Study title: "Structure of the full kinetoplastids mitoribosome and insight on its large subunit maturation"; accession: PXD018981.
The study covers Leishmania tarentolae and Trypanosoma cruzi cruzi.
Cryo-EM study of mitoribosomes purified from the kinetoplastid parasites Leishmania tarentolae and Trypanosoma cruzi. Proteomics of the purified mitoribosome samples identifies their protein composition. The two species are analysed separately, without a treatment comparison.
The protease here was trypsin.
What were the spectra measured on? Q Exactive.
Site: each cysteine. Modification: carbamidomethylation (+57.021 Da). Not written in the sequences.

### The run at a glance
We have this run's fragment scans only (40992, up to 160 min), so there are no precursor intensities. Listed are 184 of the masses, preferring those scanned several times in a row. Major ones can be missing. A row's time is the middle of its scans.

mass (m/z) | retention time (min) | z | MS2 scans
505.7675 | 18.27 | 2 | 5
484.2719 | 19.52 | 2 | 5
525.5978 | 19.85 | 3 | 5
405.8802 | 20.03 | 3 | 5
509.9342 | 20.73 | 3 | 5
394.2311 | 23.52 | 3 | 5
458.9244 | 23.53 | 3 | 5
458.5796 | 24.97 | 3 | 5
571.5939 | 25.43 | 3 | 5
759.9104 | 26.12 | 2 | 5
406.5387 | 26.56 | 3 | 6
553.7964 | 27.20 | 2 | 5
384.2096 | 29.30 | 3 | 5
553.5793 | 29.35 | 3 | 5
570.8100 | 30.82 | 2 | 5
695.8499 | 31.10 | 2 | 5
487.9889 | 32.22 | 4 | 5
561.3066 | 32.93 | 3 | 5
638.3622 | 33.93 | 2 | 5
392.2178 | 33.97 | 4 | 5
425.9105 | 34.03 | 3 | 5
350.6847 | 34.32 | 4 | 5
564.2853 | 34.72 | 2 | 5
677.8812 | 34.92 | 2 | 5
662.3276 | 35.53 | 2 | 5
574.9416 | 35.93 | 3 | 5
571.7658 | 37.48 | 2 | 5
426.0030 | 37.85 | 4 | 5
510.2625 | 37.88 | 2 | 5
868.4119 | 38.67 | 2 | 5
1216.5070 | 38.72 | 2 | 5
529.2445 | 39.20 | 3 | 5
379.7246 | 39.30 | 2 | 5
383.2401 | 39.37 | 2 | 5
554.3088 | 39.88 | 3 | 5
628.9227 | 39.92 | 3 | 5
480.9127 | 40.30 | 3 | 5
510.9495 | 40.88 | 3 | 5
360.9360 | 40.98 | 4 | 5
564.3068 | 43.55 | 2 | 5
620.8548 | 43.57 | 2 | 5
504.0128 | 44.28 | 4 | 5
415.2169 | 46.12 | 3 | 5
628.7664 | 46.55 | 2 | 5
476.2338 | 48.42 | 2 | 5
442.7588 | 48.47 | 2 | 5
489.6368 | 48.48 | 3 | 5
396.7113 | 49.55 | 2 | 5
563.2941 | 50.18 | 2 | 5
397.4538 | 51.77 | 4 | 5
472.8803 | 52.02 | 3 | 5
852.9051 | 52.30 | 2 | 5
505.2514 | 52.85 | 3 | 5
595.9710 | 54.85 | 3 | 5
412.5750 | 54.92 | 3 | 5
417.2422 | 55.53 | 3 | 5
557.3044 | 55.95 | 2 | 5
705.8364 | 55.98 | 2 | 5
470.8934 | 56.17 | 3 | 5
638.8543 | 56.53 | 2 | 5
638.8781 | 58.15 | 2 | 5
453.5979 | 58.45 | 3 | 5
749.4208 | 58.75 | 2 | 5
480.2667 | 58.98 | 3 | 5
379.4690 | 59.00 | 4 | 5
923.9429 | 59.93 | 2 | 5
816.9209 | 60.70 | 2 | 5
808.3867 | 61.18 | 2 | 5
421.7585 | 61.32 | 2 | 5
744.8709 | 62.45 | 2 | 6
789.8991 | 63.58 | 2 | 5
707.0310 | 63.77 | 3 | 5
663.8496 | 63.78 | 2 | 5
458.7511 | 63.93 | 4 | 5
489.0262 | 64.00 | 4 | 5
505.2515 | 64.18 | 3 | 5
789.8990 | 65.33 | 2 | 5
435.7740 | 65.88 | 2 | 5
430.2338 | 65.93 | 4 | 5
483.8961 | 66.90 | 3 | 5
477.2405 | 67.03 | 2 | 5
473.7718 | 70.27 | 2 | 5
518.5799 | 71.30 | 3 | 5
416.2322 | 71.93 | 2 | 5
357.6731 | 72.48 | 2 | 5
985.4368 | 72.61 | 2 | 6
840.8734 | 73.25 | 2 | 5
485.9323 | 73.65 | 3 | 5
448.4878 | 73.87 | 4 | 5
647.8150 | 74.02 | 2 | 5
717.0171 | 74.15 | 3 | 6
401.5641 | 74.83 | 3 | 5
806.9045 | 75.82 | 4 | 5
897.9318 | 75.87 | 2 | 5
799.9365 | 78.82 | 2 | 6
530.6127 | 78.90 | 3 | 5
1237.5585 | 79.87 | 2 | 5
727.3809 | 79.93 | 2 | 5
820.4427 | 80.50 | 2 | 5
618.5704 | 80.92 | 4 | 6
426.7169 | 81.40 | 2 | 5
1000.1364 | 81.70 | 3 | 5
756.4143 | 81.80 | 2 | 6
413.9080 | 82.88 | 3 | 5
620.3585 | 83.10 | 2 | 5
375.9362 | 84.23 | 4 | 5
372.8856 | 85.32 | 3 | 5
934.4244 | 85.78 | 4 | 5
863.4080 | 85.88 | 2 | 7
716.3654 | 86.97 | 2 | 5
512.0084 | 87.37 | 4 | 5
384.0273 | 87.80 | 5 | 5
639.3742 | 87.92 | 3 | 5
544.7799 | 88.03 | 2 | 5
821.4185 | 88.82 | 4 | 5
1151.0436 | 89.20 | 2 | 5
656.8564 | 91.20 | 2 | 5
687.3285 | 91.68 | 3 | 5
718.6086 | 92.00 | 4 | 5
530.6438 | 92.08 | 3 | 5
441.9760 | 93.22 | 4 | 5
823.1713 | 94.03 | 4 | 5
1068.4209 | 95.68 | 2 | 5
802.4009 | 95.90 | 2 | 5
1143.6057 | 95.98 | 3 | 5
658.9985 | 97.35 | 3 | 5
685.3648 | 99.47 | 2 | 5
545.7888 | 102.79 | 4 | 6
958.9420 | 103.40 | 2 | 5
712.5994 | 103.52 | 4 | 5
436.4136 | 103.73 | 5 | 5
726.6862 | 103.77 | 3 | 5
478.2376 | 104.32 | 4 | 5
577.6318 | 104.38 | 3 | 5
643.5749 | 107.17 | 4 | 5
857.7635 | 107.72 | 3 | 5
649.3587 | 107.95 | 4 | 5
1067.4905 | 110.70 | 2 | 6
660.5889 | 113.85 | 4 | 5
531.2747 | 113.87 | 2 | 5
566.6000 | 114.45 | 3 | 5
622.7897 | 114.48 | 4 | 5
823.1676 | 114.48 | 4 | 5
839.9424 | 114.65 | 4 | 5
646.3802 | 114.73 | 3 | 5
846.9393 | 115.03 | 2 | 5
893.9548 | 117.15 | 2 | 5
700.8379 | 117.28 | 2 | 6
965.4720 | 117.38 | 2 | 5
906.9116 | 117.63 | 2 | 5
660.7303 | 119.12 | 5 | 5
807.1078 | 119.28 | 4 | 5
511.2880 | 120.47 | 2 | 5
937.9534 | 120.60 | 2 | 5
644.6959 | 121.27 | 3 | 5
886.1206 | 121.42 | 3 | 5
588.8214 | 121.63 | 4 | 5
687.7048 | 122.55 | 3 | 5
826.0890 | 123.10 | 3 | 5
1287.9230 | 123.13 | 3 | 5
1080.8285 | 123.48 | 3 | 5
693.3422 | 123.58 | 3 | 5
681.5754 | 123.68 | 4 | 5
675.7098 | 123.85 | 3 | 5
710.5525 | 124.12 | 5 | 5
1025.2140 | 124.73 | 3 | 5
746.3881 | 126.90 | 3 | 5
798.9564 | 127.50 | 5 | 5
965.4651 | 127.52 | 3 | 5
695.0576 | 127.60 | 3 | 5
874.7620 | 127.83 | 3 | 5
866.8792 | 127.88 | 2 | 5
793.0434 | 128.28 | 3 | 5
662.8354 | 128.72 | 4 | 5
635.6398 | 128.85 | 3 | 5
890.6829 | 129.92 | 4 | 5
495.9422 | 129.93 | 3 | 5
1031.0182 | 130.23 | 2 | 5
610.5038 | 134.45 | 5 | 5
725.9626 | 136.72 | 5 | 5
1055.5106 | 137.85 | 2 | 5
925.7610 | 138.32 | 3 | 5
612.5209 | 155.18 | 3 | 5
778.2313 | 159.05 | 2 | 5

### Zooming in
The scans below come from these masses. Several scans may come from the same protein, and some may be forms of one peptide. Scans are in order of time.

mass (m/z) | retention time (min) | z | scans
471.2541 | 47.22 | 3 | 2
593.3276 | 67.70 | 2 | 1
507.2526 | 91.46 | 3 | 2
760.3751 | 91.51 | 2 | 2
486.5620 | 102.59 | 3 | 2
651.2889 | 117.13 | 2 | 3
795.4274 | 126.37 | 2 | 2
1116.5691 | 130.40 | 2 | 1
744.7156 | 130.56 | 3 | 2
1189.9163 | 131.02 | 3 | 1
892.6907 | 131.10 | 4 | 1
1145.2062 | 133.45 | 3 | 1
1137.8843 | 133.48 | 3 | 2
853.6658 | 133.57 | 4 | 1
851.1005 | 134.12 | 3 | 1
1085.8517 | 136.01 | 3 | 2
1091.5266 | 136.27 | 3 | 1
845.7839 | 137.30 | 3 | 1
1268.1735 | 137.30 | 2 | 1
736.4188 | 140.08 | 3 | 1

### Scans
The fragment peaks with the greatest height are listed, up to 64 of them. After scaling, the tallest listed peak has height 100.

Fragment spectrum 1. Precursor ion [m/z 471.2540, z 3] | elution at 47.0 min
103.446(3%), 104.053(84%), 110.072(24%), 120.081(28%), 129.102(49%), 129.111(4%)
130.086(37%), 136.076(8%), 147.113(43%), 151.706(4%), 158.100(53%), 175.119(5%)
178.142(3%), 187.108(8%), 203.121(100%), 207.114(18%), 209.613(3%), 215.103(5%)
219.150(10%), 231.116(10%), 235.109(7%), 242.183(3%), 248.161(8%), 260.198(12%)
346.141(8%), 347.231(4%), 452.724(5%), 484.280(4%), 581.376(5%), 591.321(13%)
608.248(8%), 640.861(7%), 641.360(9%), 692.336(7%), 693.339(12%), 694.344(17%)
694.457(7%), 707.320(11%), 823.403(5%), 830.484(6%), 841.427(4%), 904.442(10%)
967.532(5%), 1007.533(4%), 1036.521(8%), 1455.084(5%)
Candidates:
  MVDVHNRNVSIK (prob. 99%)
Peak annotations:
147.113	y1
260.198	y2
347.231	y3
830.484	y7
967.532	y8
484.280	y8^2
591.321	y10^2
640.861	y11^2
231.116	b2
346.141	b3
129.102	y1-H2O
130.086	y1-NH3
203.121	a2
187.108	int VS
215.103	int VD
104.053	imm. M
110.072	imm. H
641.360	y11^2 13C

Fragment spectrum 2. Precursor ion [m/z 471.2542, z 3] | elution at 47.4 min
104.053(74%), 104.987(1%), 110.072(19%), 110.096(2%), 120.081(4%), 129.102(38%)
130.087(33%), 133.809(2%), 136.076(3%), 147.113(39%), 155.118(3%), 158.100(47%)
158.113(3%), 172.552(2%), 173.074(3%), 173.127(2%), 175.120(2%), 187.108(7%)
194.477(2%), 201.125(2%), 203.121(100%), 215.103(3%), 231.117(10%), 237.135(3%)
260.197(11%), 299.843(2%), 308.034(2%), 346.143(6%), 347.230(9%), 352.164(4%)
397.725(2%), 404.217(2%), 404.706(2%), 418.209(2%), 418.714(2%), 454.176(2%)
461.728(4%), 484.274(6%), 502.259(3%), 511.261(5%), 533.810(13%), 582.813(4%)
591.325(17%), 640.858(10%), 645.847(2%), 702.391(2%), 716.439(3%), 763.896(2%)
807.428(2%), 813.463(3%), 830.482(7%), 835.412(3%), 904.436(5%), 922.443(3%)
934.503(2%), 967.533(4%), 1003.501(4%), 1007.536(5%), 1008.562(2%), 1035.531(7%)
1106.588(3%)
The same precursor as scan 1 and at about the same time. The peaks in common include that scan's y1, y2, y3, y7, y8, y8^2, y10^2 and y11^2.
Candidates:
  MVDVHNRNVSIK (prob. 99%)
Peak annotations:
147.113	y1
260.197	y2
347.230	y3
716.439	y6
830.482	y7
967.533	y8
484.274	y8^2
533.810	y9^2
591.325	y10^2
640.858	y11^2
231.117	b2
346.143	b3
129.102	y1-H2O
130.087	y1-NH3
813.463	y7-NH3
582.813	y10-NH3^2
203.121	a2
173.127	int SI-CO
187.108	int VS
201.125	int SI
215.103	int VD
237.135	int VH
352.164	int DVH
104.053	imm. M
110.072	imm. H

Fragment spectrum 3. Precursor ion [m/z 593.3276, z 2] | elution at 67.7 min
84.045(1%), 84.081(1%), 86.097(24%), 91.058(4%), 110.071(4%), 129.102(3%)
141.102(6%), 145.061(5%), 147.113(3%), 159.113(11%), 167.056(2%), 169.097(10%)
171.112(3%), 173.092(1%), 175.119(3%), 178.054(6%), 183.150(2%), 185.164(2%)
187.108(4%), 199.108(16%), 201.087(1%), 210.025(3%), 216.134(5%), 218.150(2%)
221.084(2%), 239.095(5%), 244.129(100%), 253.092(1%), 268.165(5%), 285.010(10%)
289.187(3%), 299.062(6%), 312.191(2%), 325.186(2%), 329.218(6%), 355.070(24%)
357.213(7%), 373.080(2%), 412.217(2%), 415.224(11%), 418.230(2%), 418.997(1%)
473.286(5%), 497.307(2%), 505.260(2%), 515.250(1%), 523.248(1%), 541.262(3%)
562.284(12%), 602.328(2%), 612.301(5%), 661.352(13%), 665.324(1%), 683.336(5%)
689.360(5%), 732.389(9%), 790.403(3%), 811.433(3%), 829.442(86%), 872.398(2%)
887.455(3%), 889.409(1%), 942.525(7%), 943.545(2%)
Candidates:
  SGVLPAVGSEAAK (prob. 99%)
Peak annotations:
147.113	y1
218.150	y2
289.187	y3
418.230	y4
505.260	y5
562.284	y6
661.352	y7
732.389	y8
829.442	y9
415.224	y9^2
942.525	y10
145.061	b2
244.129	b3
357.213	b4
129.102	y1-H2O
811.433	y9-H2O
216.134	a3
329.218	a4
141.102	int PA-CO
169.097	int PA
171.112	int AV
173.092	int EA-CO
201.087	int EA
268.165	int PAV
325.186	int PAVG
412.217	int PAVGS
541.262	int PAVGSE
84.045	imm. E-H2O
84.081	imm. K-NH3
86.097	imm. L/I
Likely co-fragmented peptide: SVVDHSYTPTSEGLQR, 3+, precursor 592.62. Ions: y1 175.119, b2 187.108, y4 473.286, y5 602.328, y6 689.360, y7 790.403, y8 887.455, b8 889.409

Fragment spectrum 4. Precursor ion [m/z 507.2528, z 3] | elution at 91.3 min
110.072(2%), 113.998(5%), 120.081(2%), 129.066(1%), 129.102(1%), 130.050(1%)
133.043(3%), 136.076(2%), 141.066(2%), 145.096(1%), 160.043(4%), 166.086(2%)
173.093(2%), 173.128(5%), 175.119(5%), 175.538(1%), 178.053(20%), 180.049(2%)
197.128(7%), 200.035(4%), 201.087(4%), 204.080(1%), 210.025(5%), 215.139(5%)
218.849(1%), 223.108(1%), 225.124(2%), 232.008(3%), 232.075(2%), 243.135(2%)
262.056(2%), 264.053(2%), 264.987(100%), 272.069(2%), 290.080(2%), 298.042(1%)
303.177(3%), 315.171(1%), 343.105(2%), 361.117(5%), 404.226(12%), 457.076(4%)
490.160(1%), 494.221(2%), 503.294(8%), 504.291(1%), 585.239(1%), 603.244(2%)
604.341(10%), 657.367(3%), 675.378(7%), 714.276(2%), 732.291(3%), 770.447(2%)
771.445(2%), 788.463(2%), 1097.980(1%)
Candidates:
  ELECAELATVTQR (prob. 99%)
Peak annotations:
175.119	y1
303.177	y2
404.226	y3
503.294	y4
604.341	y5
675.378	y6
788.463	y7
243.135	b2
603.244	b5
732.291	b6
657.367	y6-H2O
770.447	y7-H2O
225.124	b2-H2O
585.239	b5-H2O
714.276	b6-H2O
215.139	a2
343.105	int ECA-H2O
361.117	int ECA
490.160	int ECAE
133.043	imm. C(cam)

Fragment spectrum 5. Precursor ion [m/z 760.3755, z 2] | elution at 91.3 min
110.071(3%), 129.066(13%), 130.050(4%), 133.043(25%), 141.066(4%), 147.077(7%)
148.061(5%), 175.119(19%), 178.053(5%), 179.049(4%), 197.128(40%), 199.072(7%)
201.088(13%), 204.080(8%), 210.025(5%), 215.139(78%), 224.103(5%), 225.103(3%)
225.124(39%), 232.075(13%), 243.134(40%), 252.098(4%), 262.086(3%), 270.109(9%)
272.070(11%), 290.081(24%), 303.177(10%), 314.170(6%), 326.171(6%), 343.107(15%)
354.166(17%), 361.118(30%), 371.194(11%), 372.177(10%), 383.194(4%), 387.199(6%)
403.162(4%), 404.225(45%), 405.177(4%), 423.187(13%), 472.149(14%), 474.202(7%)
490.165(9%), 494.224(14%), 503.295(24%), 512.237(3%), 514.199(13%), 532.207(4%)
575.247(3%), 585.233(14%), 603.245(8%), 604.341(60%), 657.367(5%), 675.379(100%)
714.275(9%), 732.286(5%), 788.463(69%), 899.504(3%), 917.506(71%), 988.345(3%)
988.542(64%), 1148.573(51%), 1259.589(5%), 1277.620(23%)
The same neutral mass as scan 4, in a different charge state and at about the same time. The peaks in common include that scan's b6, y1, y2, y3, y4, y5, y6 and y7.
Candidates:
  ELECAELATVTQR (prob. 99%)
Peak annotations:
175.119	y1
303.177	y2
404.225	y3
503.295	y4
604.341	y5
675.379	y6
788.463	y7
917.506	y8
988.542	y9
1148.573	y10
1277.620	y11
243.134	b2
372.177	b3
532.207	b4
603.245	b5
732.286	b6
387.199	y3-NH3
657.367	y6-H2O
225.124	b2-H2O
354.166	b3-H2O
514.199	b4-H2O
585.233	b5-H2O
714.275	b6-H2O
215.139	a2
575.247	a5
201.088	int AE
204.080	int CA-CO
232.075	int CA
262.086	int EC-CO
272.070	int EC-H2O
290.081	int EC
314.170	int AEL
343.107	int ECA-H2O
361.118	int ECA
403.162	int LEC
474.202	int LECA
133.043	imm. C(cam)

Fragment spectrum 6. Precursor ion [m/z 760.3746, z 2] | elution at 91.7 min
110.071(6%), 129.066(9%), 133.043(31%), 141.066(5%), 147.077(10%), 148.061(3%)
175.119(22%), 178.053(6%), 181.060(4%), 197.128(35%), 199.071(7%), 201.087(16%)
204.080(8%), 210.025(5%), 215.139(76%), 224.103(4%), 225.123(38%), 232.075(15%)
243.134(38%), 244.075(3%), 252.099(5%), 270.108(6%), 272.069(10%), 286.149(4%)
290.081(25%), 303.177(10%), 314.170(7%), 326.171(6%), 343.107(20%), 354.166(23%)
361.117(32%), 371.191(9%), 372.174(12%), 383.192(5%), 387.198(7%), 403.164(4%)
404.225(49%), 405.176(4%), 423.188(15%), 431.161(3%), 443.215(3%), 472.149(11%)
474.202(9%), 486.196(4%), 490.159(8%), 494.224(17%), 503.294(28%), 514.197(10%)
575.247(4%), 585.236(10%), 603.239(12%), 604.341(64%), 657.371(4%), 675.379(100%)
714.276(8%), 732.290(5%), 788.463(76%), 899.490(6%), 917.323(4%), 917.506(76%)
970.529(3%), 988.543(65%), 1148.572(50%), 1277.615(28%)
The same precursor as scan 5 and at about the same time. The peaks in common include that scan's y4, y5, y6, y7, y8, y9, y10 and y11.
Candidates:
  ELECAELATVTQR (prob. 99%)
Peak annotations:
175.119	y1
303.177	y2
404.225	y3
503.294	y4
604.341	y5
675.379	y6
788.463	y7
917.506	y8
988.543	y9
1148.572	y10
1277.615	y11
243.134	b2
372.174	b3
603.239	b5
732.290	b6
286.149	y2-NH3
387.198	y3-NH3
657.371	y6-H2O
899.490	y8-H2O
970.529	y9-H2O
225.123	b2-H2O
354.166	b3-H2O
514.197	b4-H2O
585.236	b5-H2O
714.276	b6-H2O
215.139	a2
575.247	a5
201.087	int AE
204.080	int CA-CO
232.075	int CA
272.069	int EC-H2O
290.081	int EC
314.170	int AEL
343.107	int ECA-H2O
361.117	int ECA
403.164	int LEC
474.202	int LECA
490.159	int ECAE
133.043	imm. C(cam)

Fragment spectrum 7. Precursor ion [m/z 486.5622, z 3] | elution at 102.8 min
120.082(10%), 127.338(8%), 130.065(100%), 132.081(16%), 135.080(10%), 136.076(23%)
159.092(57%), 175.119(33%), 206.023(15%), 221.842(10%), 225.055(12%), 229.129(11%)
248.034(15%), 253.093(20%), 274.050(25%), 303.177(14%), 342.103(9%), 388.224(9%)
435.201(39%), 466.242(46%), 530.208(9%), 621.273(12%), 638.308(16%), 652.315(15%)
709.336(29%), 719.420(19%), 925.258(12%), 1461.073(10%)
Candidates:
  RYDWQGWYQR (prob. 99%)
Peak annotations:
175.119	y1
303.177	y2
466.242	y3
652.315	y4
709.336	y5
435.201	b3
621.273	b4
136.076	imm. Y
159.092	imm. W

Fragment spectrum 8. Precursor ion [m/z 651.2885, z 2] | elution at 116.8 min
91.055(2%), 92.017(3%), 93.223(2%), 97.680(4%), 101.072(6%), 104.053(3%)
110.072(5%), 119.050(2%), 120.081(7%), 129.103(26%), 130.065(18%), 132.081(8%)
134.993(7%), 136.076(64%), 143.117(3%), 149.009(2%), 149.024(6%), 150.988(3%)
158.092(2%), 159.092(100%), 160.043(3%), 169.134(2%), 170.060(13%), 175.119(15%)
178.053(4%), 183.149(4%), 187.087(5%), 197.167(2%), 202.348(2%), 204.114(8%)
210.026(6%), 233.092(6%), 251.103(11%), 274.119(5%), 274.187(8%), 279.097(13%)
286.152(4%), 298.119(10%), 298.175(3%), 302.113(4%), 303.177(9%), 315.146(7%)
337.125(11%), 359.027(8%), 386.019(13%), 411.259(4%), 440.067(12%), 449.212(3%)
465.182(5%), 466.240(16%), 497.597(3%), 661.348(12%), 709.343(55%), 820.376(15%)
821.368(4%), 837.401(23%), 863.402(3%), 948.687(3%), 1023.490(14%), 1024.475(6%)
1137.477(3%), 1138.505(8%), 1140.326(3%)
Against scan 7, this peptide measures about 156.10 Da lighter. Recurring here: scan 7's y1, y2, y3 and y5. Moved by the same mass: scan 7's b3 to 279.097 (b2 here), b4 to 465.182 (b3 here).
Candidates:
  YDWQGWYQR (prob. 99%)
Peak annotations:
175.119	y1
303.177	y2
466.240	y3
709.343	y5
837.401	y6
1138.505	y8
279.097	b2
465.182	b3
158.092	y1-NH3
286.152	y2-NH3
449.212	y3-NH3
820.376	y6-NH3
251.103	a2
274.119	int DW-CO
302.113	int DW
315.146	int WQ
101.072	imm. Q
136.076	imm. Y
159.092	imm. W

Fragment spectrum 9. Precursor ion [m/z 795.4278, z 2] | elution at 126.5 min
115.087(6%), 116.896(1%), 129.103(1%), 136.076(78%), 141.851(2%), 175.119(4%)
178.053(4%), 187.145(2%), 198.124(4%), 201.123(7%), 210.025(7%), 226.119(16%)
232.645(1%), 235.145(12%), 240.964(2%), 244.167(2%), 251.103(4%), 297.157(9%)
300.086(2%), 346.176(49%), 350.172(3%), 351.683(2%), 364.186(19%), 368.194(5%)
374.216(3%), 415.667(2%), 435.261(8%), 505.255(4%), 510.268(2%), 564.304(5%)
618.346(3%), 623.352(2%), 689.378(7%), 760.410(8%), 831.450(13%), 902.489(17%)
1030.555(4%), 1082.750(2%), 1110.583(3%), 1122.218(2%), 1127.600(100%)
Candidates:
  LSYVPQAAAALMAQR (prob. 99%)
Peak annotations:
175.119	y1
374.216	y3
505.255	y4
618.346	y5
689.378	y6
760.410	y7
831.450	y8
902.489	y9
1030.555	y10
1127.600	y11
564.304	y11^2
201.123	b2
364.186	b3
1110.583	y11-NH3
346.176	b3-H2O
198.124	int PQ-CO
226.119	int PQ
251.103	int SY
297.157	int PQA
350.172	int SYV
368.194	int PQAA
510.268	int PQAAAA
136.076	imm. Y

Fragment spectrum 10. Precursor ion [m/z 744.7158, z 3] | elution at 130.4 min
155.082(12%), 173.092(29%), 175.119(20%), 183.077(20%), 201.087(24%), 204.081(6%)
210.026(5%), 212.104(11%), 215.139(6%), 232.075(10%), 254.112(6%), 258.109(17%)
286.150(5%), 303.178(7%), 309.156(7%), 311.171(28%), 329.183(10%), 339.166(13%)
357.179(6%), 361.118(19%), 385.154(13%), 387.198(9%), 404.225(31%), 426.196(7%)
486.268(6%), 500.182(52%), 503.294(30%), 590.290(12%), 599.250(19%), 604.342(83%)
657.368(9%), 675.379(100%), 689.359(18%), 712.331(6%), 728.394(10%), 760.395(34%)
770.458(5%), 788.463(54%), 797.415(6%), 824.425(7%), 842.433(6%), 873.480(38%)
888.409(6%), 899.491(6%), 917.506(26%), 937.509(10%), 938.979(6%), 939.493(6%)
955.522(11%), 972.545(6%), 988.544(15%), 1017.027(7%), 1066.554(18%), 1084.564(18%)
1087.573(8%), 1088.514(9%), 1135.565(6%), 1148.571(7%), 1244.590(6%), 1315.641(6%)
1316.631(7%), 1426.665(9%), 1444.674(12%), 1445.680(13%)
Relative to scan 4, this peptide measures about 712.39 Da heavier. Shared peaks include that scan's y1, y2, y3, y4, y5, y6 and y7. Shifted by that mass: scan 4's b2 to 955.522 (b9 here), b5 to 1315.641 (b12 here), b6 to 1444.674 (b13 here).
Candidates:
  EAGVSLRELECAELATVTQR (prob. 99%)
Peak annotations:
175.119	y1
303.178	y2
404.225	y3
503.294	y4
604.342	y5
675.379	y6
788.463	y7
917.506	y8
988.544	y9
1148.571	y10
201.087	b2
258.109	b3
357.179	b4
842.433	b8
955.522	b9
1084.564	b10
1244.590	b11
1315.641	b12
1444.674	b13
286.150	y2-NH3
387.198	y3-NH3
486.268	y4-NH3
657.368	y6-H2O
770.458	y7-H2O
899.491	y8-H2O
183.077	b2-H2O
339.166	b4-H2O
426.196	b5-H2O
824.425	b8-H2O
937.509	b9-H2O
1066.554	b10-H2O
1426.665	b13-H2O
173.092	a2
329.183	a4
204.081	int CA-CO
232.075	int CA
361.118	int ECA
1445.680	b13 13C

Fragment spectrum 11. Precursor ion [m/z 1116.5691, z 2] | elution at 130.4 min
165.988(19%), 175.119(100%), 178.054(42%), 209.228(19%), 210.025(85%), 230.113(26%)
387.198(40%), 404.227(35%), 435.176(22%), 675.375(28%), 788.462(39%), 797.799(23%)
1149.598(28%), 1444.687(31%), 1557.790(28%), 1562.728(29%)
Same neutral mass as scan 10, in a different charge state and at about the same time. Recurring here: that scan's b13, y1, y3, y6 and y7.
Candidates:
  EAGVSLRELECAELATVTQR (prob. 60%)
Peak annotations:
175.119	y1
404.227	y3
675.375	y6
788.462	y7
1444.687	b13
387.198	y3-NH3
230.113	a3

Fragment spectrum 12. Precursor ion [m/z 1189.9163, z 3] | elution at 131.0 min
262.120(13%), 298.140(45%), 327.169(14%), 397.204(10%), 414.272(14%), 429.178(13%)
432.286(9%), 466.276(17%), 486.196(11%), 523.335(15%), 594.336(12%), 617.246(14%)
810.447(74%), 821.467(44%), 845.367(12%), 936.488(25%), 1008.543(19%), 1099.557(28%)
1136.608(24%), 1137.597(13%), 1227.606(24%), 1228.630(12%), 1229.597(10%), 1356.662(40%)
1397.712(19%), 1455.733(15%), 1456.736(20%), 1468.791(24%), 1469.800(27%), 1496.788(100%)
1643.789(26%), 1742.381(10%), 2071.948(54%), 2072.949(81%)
Candidates:
  RIGPVGTEPTQFNVPAEMGMVEQYDNLQYKR (prob. 99%)
Peak annotations:
466.276	y3
594.336	y4
821.467	y6
936.488	y7
1099.557	y8
1227.606	y9
1356.662	y10
1455.733	y11
1643.789	y13
2071.948	y17
523.335	b5
810.447	b8
1008.543	b10
1136.608	b11
1397.712	b13
1496.788	b14
1468.791	a14
262.120	int FN
298.140	int PAE
327.169	int PTQ
429.178	int PAEM
617.246	int PAEMGM
1456.736	y11 13C
1469.800	a14 13C
2072.949	y17 13C

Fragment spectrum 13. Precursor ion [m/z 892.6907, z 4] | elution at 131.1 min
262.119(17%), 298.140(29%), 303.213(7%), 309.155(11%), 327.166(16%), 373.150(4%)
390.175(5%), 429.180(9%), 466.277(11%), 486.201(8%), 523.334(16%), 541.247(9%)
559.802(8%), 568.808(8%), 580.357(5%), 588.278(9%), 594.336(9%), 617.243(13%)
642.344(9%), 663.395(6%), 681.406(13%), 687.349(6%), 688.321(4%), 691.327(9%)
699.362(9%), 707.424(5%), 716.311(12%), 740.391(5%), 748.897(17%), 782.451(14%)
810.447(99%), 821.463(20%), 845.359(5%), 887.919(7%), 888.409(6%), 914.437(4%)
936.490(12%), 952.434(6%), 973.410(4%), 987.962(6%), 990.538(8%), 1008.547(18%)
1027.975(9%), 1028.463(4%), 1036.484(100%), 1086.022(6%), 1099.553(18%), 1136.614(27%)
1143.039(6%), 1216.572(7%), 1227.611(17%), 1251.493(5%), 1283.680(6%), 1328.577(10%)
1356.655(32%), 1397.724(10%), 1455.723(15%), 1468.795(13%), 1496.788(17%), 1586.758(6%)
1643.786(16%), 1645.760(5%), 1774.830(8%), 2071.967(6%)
The same neutral mass as scan 12, in a different charge state and at about the same time. The peaks in common include that scan's y6, y7, y8, y9, y10, y11, y13 and y17.
Candidates:
  RIGPVGTEPTQFNVPAEMGMVEQYDNLQYKR (prob. 99%)
Peak annotations:
303.213	y2
466.277	y3
594.336	y4
707.424	y5
821.463	y6
936.490	y7
1099.553	y8
1227.611	y9
1356.655	y10
1455.723	y11
1586.758	y12
1643.786	y13
1774.830	y14
887.919	y14^2
952.434	y15^2
987.962	y16^2
2071.967	y17
1036.484	y17^2
691.327	y17^3
1086.022	y18^2
1143.039	y19^2
1216.572	y20^2
523.334	b5
580.357	b6
681.406	b7
810.447	b8
1008.547	b10
1136.614	b11
568.808	b11^2
1283.680	b12
642.344	b12^2
1397.724	b13
699.362	b13^2
1496.788	b14
748.897	b14^2
1027.975	y17-NH3^2
663.395	b7-H2O
990.538	b10-H2O
559.802	b11-H2O^2
782.451	a8
1468.795	a14
262.119	int FN
298.140	int PAE
309.155	int PTQ-H2O
327.166	int PTQ
390.175	int QFN
429.180	int PAEM
486.201	int PAEMG
588.278	int PTQFN
617.243	int PAEMGM
687.349	int PTQFNV

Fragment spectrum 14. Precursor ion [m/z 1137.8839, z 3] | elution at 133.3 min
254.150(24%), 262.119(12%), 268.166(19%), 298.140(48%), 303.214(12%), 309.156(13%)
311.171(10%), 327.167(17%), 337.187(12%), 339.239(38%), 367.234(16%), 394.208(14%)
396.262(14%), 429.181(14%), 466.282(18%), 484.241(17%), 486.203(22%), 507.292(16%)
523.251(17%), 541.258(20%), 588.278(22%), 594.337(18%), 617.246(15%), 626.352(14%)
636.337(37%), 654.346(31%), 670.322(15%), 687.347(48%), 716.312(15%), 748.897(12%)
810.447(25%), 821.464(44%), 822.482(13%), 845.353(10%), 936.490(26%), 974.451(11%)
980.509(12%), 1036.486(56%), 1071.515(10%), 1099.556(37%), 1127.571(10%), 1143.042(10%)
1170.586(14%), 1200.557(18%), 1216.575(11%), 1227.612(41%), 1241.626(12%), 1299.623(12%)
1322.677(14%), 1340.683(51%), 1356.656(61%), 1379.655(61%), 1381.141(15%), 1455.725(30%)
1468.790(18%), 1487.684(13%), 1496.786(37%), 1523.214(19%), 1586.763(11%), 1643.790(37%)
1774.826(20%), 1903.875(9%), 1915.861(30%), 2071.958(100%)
Against scan 12, this peptide measures about 156.10 Da lighter. Recurring here: scan 12's y6, y7, y8, y9, y10, y11, y13 and y17. Shifted by that mass: that scan's b5 to 367.234 (b4 here), b8 to 654.346 (b7 here), b11 to 980.509 (b10 here), b13 to 1241.626 (b12 here), b14 to 1340.683 (b13 here).
Candidates:
  IGPVGTEPTQFNVPAEMGMVEQYDNLQYKR (prob. 99%)
Peak annotations:
303.214	y2
466.282	y3
594.337	y4
821.464	y6
936.490	y7
1099.556	y8
1227.612	y9
1356.656	y10
1455.725	y11
1586.763	y12
1643.790	y13
1774.826	y14
1903.875	y15
2071.958	y17
1036.486	y17^2
1143.042	y19^2
1216.575	y20^2
1379.655	y23^2
1523.214	y26^2
268.166	b3
367.234	b4
654.346	b7
980.509	b10
1127.571	b11
1241.626	b12
1340.683	b13
670.322	y10-NH3^2
507.292	b6-H2O
636.337	b7-H2O
1322.677	b13-H2O
339.239	a4
626.352	a7
254.150	int GPV
262.119	int FN
298.140	int PAE
309.156	int PTQ-H2O
311.171	int NVP
327.167	int PTQ
429.181	int PAEM
484.241	int PVGTE
486.203	int PAEMG
588.278	int PTQFN
617.246	int PAEMGM
687.347	int PTQFNV

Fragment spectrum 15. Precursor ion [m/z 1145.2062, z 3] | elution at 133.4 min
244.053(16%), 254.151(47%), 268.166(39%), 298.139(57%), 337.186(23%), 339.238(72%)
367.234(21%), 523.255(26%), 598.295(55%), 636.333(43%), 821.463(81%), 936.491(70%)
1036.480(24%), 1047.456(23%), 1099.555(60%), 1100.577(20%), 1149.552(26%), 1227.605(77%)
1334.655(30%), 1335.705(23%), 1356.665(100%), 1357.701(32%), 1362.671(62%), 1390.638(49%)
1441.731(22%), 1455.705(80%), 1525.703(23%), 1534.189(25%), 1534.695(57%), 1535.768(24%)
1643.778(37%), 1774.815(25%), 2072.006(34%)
Candidates:
  IGPVGTEPTQFNVPAEMGMVEQYDNLQYKR + a sodium ion in place of a proton (+21.982 Da) (site open) (prob. 40%)
Peak annotations:
821.463	y6
936.491	y7
1099.555	y8
1227.605	y9
1356.665	y10
1455.705	y11
1643.778	y13
1774.815	y14
1036.480	y17^2
1534.189	y26^2
268.166	b3
367.234	b4
1149.552	b11
1362.671	b13
1525.703	y26-NH3^2
339.238	a4
254.151	int GPV
298.139	int PAE
1534.695	y26^2 13C

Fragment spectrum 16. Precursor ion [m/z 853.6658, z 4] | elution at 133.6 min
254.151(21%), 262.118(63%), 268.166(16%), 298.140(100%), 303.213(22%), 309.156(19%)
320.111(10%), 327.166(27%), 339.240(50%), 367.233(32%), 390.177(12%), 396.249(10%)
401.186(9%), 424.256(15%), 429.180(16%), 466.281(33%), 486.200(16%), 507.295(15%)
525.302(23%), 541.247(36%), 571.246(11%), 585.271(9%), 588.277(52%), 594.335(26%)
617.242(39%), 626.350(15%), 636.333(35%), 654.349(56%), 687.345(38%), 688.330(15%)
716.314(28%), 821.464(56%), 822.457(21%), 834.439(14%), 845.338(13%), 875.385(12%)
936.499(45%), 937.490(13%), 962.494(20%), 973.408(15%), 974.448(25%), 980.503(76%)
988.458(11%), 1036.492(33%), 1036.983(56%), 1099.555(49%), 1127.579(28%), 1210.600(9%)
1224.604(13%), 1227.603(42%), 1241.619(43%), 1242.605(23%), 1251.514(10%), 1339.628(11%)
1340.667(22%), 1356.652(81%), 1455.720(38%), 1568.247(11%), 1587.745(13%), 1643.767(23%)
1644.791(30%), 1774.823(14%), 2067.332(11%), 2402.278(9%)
Same neutral mass as scan 14, in a different charge state and at about the same time. Shared peaks include that scan's y7, y8, y9, y10, y11, y13, y14 and y17^2.
Candidates:
  IGPVGTEPTQFNVPAEMGMVEQYDNLQYKR (prob. 99%)
Peak annotations:
303.213	y2
466.281	y3
594.335	y4
821.464	y6
936.499	y7
1099.555	y8
1227.603	y9
1356.652	y10
1455.720	y11
1643.767	y13
1774.823	y14
1036.492	y17^2
268.166	b3
367.233	b4
424.256	b5
525.302	b6
654.349	b7
980.503	b10
1127.579	b11
1241.619	b12
1340.667	b13
1210.600	y9-NH3
1339.628	y10-NH3
507.295	b6-H2O
636.333	b7-H2O
834.439	b9-H2O
962.494	b10-H2O
1224.604	b12-NH3
339.240	a4
626.350	a7
254.151	int GPV
262.118	int FN
298.140	int PAE
309.156	int PTQ-H2O
320.111	int MGM
327.166	int PTQ
390.177	int QFN
429.180	int PAEM
486.200	int PAEMG
588.277	int PTQFN
617.242	int PAEMGM
687.345	int PTQFNV

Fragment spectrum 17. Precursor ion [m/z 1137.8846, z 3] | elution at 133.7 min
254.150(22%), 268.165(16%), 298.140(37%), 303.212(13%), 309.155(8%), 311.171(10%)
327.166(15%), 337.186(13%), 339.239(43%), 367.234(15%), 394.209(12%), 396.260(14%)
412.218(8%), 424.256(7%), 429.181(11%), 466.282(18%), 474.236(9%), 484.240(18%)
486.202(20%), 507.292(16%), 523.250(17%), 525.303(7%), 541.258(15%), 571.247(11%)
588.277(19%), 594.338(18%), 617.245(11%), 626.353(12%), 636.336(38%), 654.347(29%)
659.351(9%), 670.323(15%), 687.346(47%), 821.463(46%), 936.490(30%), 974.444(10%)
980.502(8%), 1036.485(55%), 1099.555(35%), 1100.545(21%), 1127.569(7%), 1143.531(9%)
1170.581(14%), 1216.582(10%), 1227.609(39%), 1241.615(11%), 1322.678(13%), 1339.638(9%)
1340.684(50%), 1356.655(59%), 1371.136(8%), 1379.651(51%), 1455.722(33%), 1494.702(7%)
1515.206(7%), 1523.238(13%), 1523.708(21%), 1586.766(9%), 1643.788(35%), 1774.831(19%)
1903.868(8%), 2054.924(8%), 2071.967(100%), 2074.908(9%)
Same precursor as scan 14 and at about the same time. Shared peaks include that scan's y12, y13, y14, y15, y17, y17^2, y20^2 and y23^2.
Candidates:
  IGPVGTEPTQFNVPAEMGMVEQYDNLQYKR (prob. 99%)
Peak annotations:
303.212	y2
466.282	y3
594.338	y4
821.463	y6
936.490	y7
1099.555	y8
1227.609	y9
1356.655	y10
1455.722	y11
1586.766	y12
1643.788	y13
1774.831	y14
1903.868	y15
2071.967	y17
1036.485	y17^2
1216.582	y20^2
1379.651	y23^2
1494.702	y25^2
268.165	b3
367.234	b4
424.256	b5
525.303	b6
654.347	b7
980.502	b10
1127.569	b11
1241.615	b12
1340.684	b13
1339.638	y10-NH3
670.323	y10-NH3^2
2054.924	y17-NH3
1371.136	y23-NH3^2
507.292	b6-H2O
636.336	b7-H2O
1322.678	b13-H2O
339.239	a4
396.260	a5
626.353	a7
254.150	int GPV
298.140	int PAE
309.155	int PTQ-H2O
311.171	int NVP
327.166	int PTQ
429.181	int PAEM
474.236	int PTQF
484.240	int PVGTE
486.202	int PAEMG
588.277	int PTQFN
617.245	int PAEMGM
687.346	int PTQFNV

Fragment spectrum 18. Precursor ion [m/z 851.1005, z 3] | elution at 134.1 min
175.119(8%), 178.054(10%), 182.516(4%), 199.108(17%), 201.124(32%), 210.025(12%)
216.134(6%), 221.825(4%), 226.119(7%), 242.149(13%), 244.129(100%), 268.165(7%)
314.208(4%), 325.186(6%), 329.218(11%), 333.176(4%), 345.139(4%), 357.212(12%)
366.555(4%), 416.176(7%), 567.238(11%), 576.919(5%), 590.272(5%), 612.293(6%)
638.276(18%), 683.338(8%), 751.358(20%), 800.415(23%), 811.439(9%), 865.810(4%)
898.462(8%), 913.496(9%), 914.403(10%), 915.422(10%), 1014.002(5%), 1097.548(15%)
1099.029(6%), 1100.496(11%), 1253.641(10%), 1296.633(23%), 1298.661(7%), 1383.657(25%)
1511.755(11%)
Candidates:
  SGVLPAVGSEAAKSPVWYLACMTR with an M+1 precursor (prob. 90%)
Peak annotations:
175.119	y1
567.238	y4
638.276	y5
751.358	y6
1100.496	y8
1296.633	y10
1383.657	y11
1511.755	y12
1097.548	y20^2
244.129	b3
357.212	b4
226.119	b3-H2O
216.134	a3
329.218	a4
268.165	int PAV
325.186	int PAVG
345.139	int GSEA

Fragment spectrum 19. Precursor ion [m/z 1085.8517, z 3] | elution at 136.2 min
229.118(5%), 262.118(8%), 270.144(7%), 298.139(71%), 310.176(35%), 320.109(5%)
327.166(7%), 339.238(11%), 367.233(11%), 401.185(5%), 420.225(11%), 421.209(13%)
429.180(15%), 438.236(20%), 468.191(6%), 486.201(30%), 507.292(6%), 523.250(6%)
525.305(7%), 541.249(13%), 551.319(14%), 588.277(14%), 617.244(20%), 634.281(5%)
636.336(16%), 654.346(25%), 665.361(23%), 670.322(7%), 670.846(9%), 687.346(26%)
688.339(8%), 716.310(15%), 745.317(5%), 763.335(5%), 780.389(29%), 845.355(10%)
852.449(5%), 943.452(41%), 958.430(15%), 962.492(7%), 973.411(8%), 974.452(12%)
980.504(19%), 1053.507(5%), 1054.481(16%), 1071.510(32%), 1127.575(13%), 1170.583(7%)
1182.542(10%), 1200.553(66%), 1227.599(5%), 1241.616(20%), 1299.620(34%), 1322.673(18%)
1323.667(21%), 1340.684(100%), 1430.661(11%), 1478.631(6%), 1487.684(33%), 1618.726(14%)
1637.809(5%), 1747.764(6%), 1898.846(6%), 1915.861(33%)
Relative to scan 14, this peptide measures about 156.10 Da lighter. Shared peaks include that scan's b4, b7, b10, b11, b12 and b13. Moved by the same mass: that scan's y4 to 438.236 (y3 here), y6 to 665.361 (y5 here), y7 to 780.389 (y6 here), y8 to 943.452 (y7 here), y9 to 1071.510 (y8 here).
Candidates:
  IGPVGTEPTQFNVPAEMGMVEQYDNLQYK (prob. 99%)
Peak annotations:
310.176	y2
438.236	y3
551.319	y4
665.361	y5
780.389	y6
943.452	y7
1071.510	y8
1200.553	y9
1299.620	y10
1430.661	y11
1487.684	y12
1618.726	y13
1747.764	y14
1915.861	y16
958.430	y16^2
367.233	b4
525.305	b6
654.346	b7
852.449	b9
980.504	b10
1127.575	b11
1241.616	b12
1340.684	b13
1637.809	b16
420.225	y3-H2O
421.209	y3-NH3
1053.507	y8-H2O
1054.481	y8-NH3
1182.542	y9-H2O
1898.846	y16-NH3
507.292	b6-H2O
636.336	b7-H2O
962.492	b10-H2O
1322.673	b13-H2O
1323.667	b13-NH3
339.238	a4
229.118	int VE
262.118	int FN
298.139	int PAE
320.109	int MGM
327.166	int PTQ
429.180	int PAEM
486.201	int PAEMG
588.277	int PTQFN
617.244	int PAEMGM
687.346	int PTQFNV

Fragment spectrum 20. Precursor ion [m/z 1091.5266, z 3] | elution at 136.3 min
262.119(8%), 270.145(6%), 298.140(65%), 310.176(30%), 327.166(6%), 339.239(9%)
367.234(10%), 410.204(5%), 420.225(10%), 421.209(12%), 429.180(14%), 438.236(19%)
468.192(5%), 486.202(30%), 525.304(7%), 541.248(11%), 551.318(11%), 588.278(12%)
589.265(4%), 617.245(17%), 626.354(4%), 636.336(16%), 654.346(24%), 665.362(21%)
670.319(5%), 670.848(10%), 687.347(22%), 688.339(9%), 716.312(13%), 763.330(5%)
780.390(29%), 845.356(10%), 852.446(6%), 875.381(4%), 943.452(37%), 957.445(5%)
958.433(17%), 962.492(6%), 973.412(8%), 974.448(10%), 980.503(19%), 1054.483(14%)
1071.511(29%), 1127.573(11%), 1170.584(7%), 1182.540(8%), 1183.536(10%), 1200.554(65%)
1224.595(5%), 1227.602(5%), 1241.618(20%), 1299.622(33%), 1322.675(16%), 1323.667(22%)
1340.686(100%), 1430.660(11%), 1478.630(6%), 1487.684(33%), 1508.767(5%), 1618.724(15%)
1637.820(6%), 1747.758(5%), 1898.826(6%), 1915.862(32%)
Candidates:
  IGPVGTEPTQFNVPAEM(+15.99)GMVEQYDNLQYK with an M+1 precursor (prob. 90%)
Peak annotations:
310.176	y2
438.236	y3
551.318	y4
665.362	y5
780.390	y6
943.452	y7
1071.511	y8
1200.554	y9
1299.622	y10
1430.660	y11
1487.684	y12
367.234	b4
525.304	b6
654.346	b7
852.446	b9
980.503	b10
1127.573	b11
1241.618	b12
1340.686	b13
1508.767	b15
1637.820	b16
420.225	y3-H2O
421.209	y3-NH3
1054.483	y8-NH3
1182.540	y9-H2O
1183.536	y9-NH3
636.336	b7-H2O
962.492	b10-H2O
1224.595	b12-NH3
1322.675	b13-H2O
1323.667	b13-NH3
339.239	a4
626.354	a7
262.119	int FN
298.140	int PAE
327.166	int PTQ
588.278	int PTQFN
687.347	int PTQFNV

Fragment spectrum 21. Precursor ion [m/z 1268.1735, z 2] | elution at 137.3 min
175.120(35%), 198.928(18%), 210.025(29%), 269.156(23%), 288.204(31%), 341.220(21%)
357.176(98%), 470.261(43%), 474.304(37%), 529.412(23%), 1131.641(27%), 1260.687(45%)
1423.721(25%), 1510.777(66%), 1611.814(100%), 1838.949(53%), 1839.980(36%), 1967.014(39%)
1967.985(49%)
Candidates:
  VEQLVQNLTSYEQVESTLSVLR (prob. 99%)
Peak annotations:
175.120	y1
288.204	y2
474.304	y4
1131.641	y10
1260.687	y11
1510.777	y13
1611.814	y14
1838.949	y16
1967.014	y17
357.176	b3
470.261	b4
341.220	int QLV

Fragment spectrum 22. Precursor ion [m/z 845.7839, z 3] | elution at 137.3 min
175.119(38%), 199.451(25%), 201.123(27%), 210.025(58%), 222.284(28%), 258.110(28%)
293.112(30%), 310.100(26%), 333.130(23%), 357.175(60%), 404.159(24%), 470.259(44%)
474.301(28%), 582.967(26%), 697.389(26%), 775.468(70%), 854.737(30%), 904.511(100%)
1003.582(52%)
Same neutral mass as scan 21, in a different charge state and at about the same time. The peaks in common include scan 21's b3, b4, y1 and y4.
Candidates:
  VEQLVQNLTSYEQVESTLSVLR (prob. 90%)
Peak annotations:
175.119	y1
474.301	y4
775.468	y7
904.511	y8
1003.582	y9
357.175	b3
470.259	b4
697.389	b6
201.123	a2
258.110	int EQ
293.112	int YE

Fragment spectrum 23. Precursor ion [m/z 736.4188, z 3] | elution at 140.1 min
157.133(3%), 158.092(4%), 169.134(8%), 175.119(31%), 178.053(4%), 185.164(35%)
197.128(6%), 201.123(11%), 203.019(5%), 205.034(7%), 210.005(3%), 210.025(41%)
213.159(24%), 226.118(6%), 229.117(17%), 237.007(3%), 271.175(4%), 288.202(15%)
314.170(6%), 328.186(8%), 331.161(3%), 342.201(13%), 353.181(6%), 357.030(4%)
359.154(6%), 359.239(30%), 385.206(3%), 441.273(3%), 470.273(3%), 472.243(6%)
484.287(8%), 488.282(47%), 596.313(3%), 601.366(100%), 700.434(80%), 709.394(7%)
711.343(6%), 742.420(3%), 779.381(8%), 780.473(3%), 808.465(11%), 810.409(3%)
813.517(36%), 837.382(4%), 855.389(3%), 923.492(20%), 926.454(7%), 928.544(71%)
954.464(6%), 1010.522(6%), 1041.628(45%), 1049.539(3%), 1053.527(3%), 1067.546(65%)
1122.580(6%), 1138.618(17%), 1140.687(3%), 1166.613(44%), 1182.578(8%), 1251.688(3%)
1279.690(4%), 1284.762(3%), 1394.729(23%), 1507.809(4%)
Candidates:
  IVDRPQVDSGVLDLVLEAIR (prob. 99%)
Peak annotations:
175.119	y1
288.202	y2
359.239	y3
488.282	y4
601.366	y5
700.434	y6
813.517	y7
928.544	y8
1041.628	y9
1140.687	y10
213.159	b2
328.186	b3
484.287	b4
709.394	b6
808.465	b7
923.492	b8
1010.522	b9
1067.546	b10
1166.613	b11
1279.690	b12
1394.729	b13
1507.809	b14
158.092	y1-NH3
271.175	y2-NH3
470.273	y4-H2O
1049.539	b10-H2O
185.164	a2
780.473	a7
1138.618	a11
201.123	int LD-CO
226.118	int PQ
229.117	int LD
314.170	int LEA
342.201	int LDL
359.154	int VDSG
385.206	int GVLD
441.273	int VLDL

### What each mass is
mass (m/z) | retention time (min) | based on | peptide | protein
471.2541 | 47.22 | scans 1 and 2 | MVDVHNRNVSIK | Uncharacterized protein (A0A640KK59)
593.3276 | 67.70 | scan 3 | SGVLPAVGSEAAK | Uncharacterized protein (A0A640KK59)
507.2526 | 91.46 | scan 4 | ELECAELATVTQR | Uncharacterized protein (A0A640KK59)
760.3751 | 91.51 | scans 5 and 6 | ELECAELATVTQR | Uncharacterized protein (A0A640KK59)
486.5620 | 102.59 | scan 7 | RYDWQGWYQR | Uncharacterized protein (A0A640KK59)
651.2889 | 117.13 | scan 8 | YDWQGWYQR | Uncharacterized protein (A0A640KK59)
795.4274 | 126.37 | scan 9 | LSYVPQAAAALMAQR | Uncharacterized protein (A0A640KK59)
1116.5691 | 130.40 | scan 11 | EAGVSLRELECAELATVTQR (uncertain) | Uncharacterized protein (A0A640KK59), if the peptide is right
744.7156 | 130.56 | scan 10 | EAGVSLRELECAELATVTQR | Uncharacterized protein (A0A640KK59)
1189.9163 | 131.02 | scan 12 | RIGPVGTEPTQFNVPAEMGMVEQYDNLQYKR | Uncharacterized protein (A0A640KK59)
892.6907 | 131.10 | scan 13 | RIGPVGTEPTQFNVPAEMGMVEQYDNLQYKR | Uncharacterized protein (A0A640KK59)
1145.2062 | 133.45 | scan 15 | IGPVGTEPTQFNVPAEMGMVEQYDNLQYKR with a sodium ion in place of a proton (+21.982 Da); the site is not settled (only a guess) | Uncharacterized protein (A0A640KK59), if the peptide is right
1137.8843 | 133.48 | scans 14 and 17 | IGPVGTEPTQFNVPAEMGMVEQYDNLQYKR | Uncharacterized protein (A0A640KK59)
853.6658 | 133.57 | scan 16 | IGPVGTEPTQFNVPAEMGMVEQYDNLQYKR | Uncharacterized protein (A0A640KK59)
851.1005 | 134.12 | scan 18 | SGVLPAVGSEAAKSPVWYLACMTR with an M+1 precursor | Uncharacterized protein (A0A640KK59)
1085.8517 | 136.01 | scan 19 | IGPVGTEPTQFNVPAEMGMVEQYDNLQYK | Uncharacterized protein (A0A640KK59)
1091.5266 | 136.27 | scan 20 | IGPVGTEPTQFNVPAEM(+15.99)GMVEQYDNLQYK with an M+1 precursor | Uncharacterized protein (A0A640KK59)
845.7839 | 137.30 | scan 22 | VEQLVQNLTSYEQVESTLSVLR | Uncharacterized protein (A0A640KK59)
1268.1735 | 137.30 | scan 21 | VEQLVQNLTSYEQVESTLSVLR | Uncharacterized protein (A0A640KK59)
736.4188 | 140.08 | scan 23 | IVDRPQVDSGVLDLVLEAIR | Uncharacterized protein (A0A640KK59)

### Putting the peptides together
- Scans 1, 2, 3, 4, 5, 6, 7, 8, 9, 10, 12, 13, 14, 16, 17, 18, 19, 20, 21, 22 and 23: 13 peptides of Uncharacterized protein (LtaPh_2706400, A0A640KK59). These scans cover residues 557-618, 627-650, 655-669 and 673-724 of its 891 residues. Scans 11 and 15 may belong here too.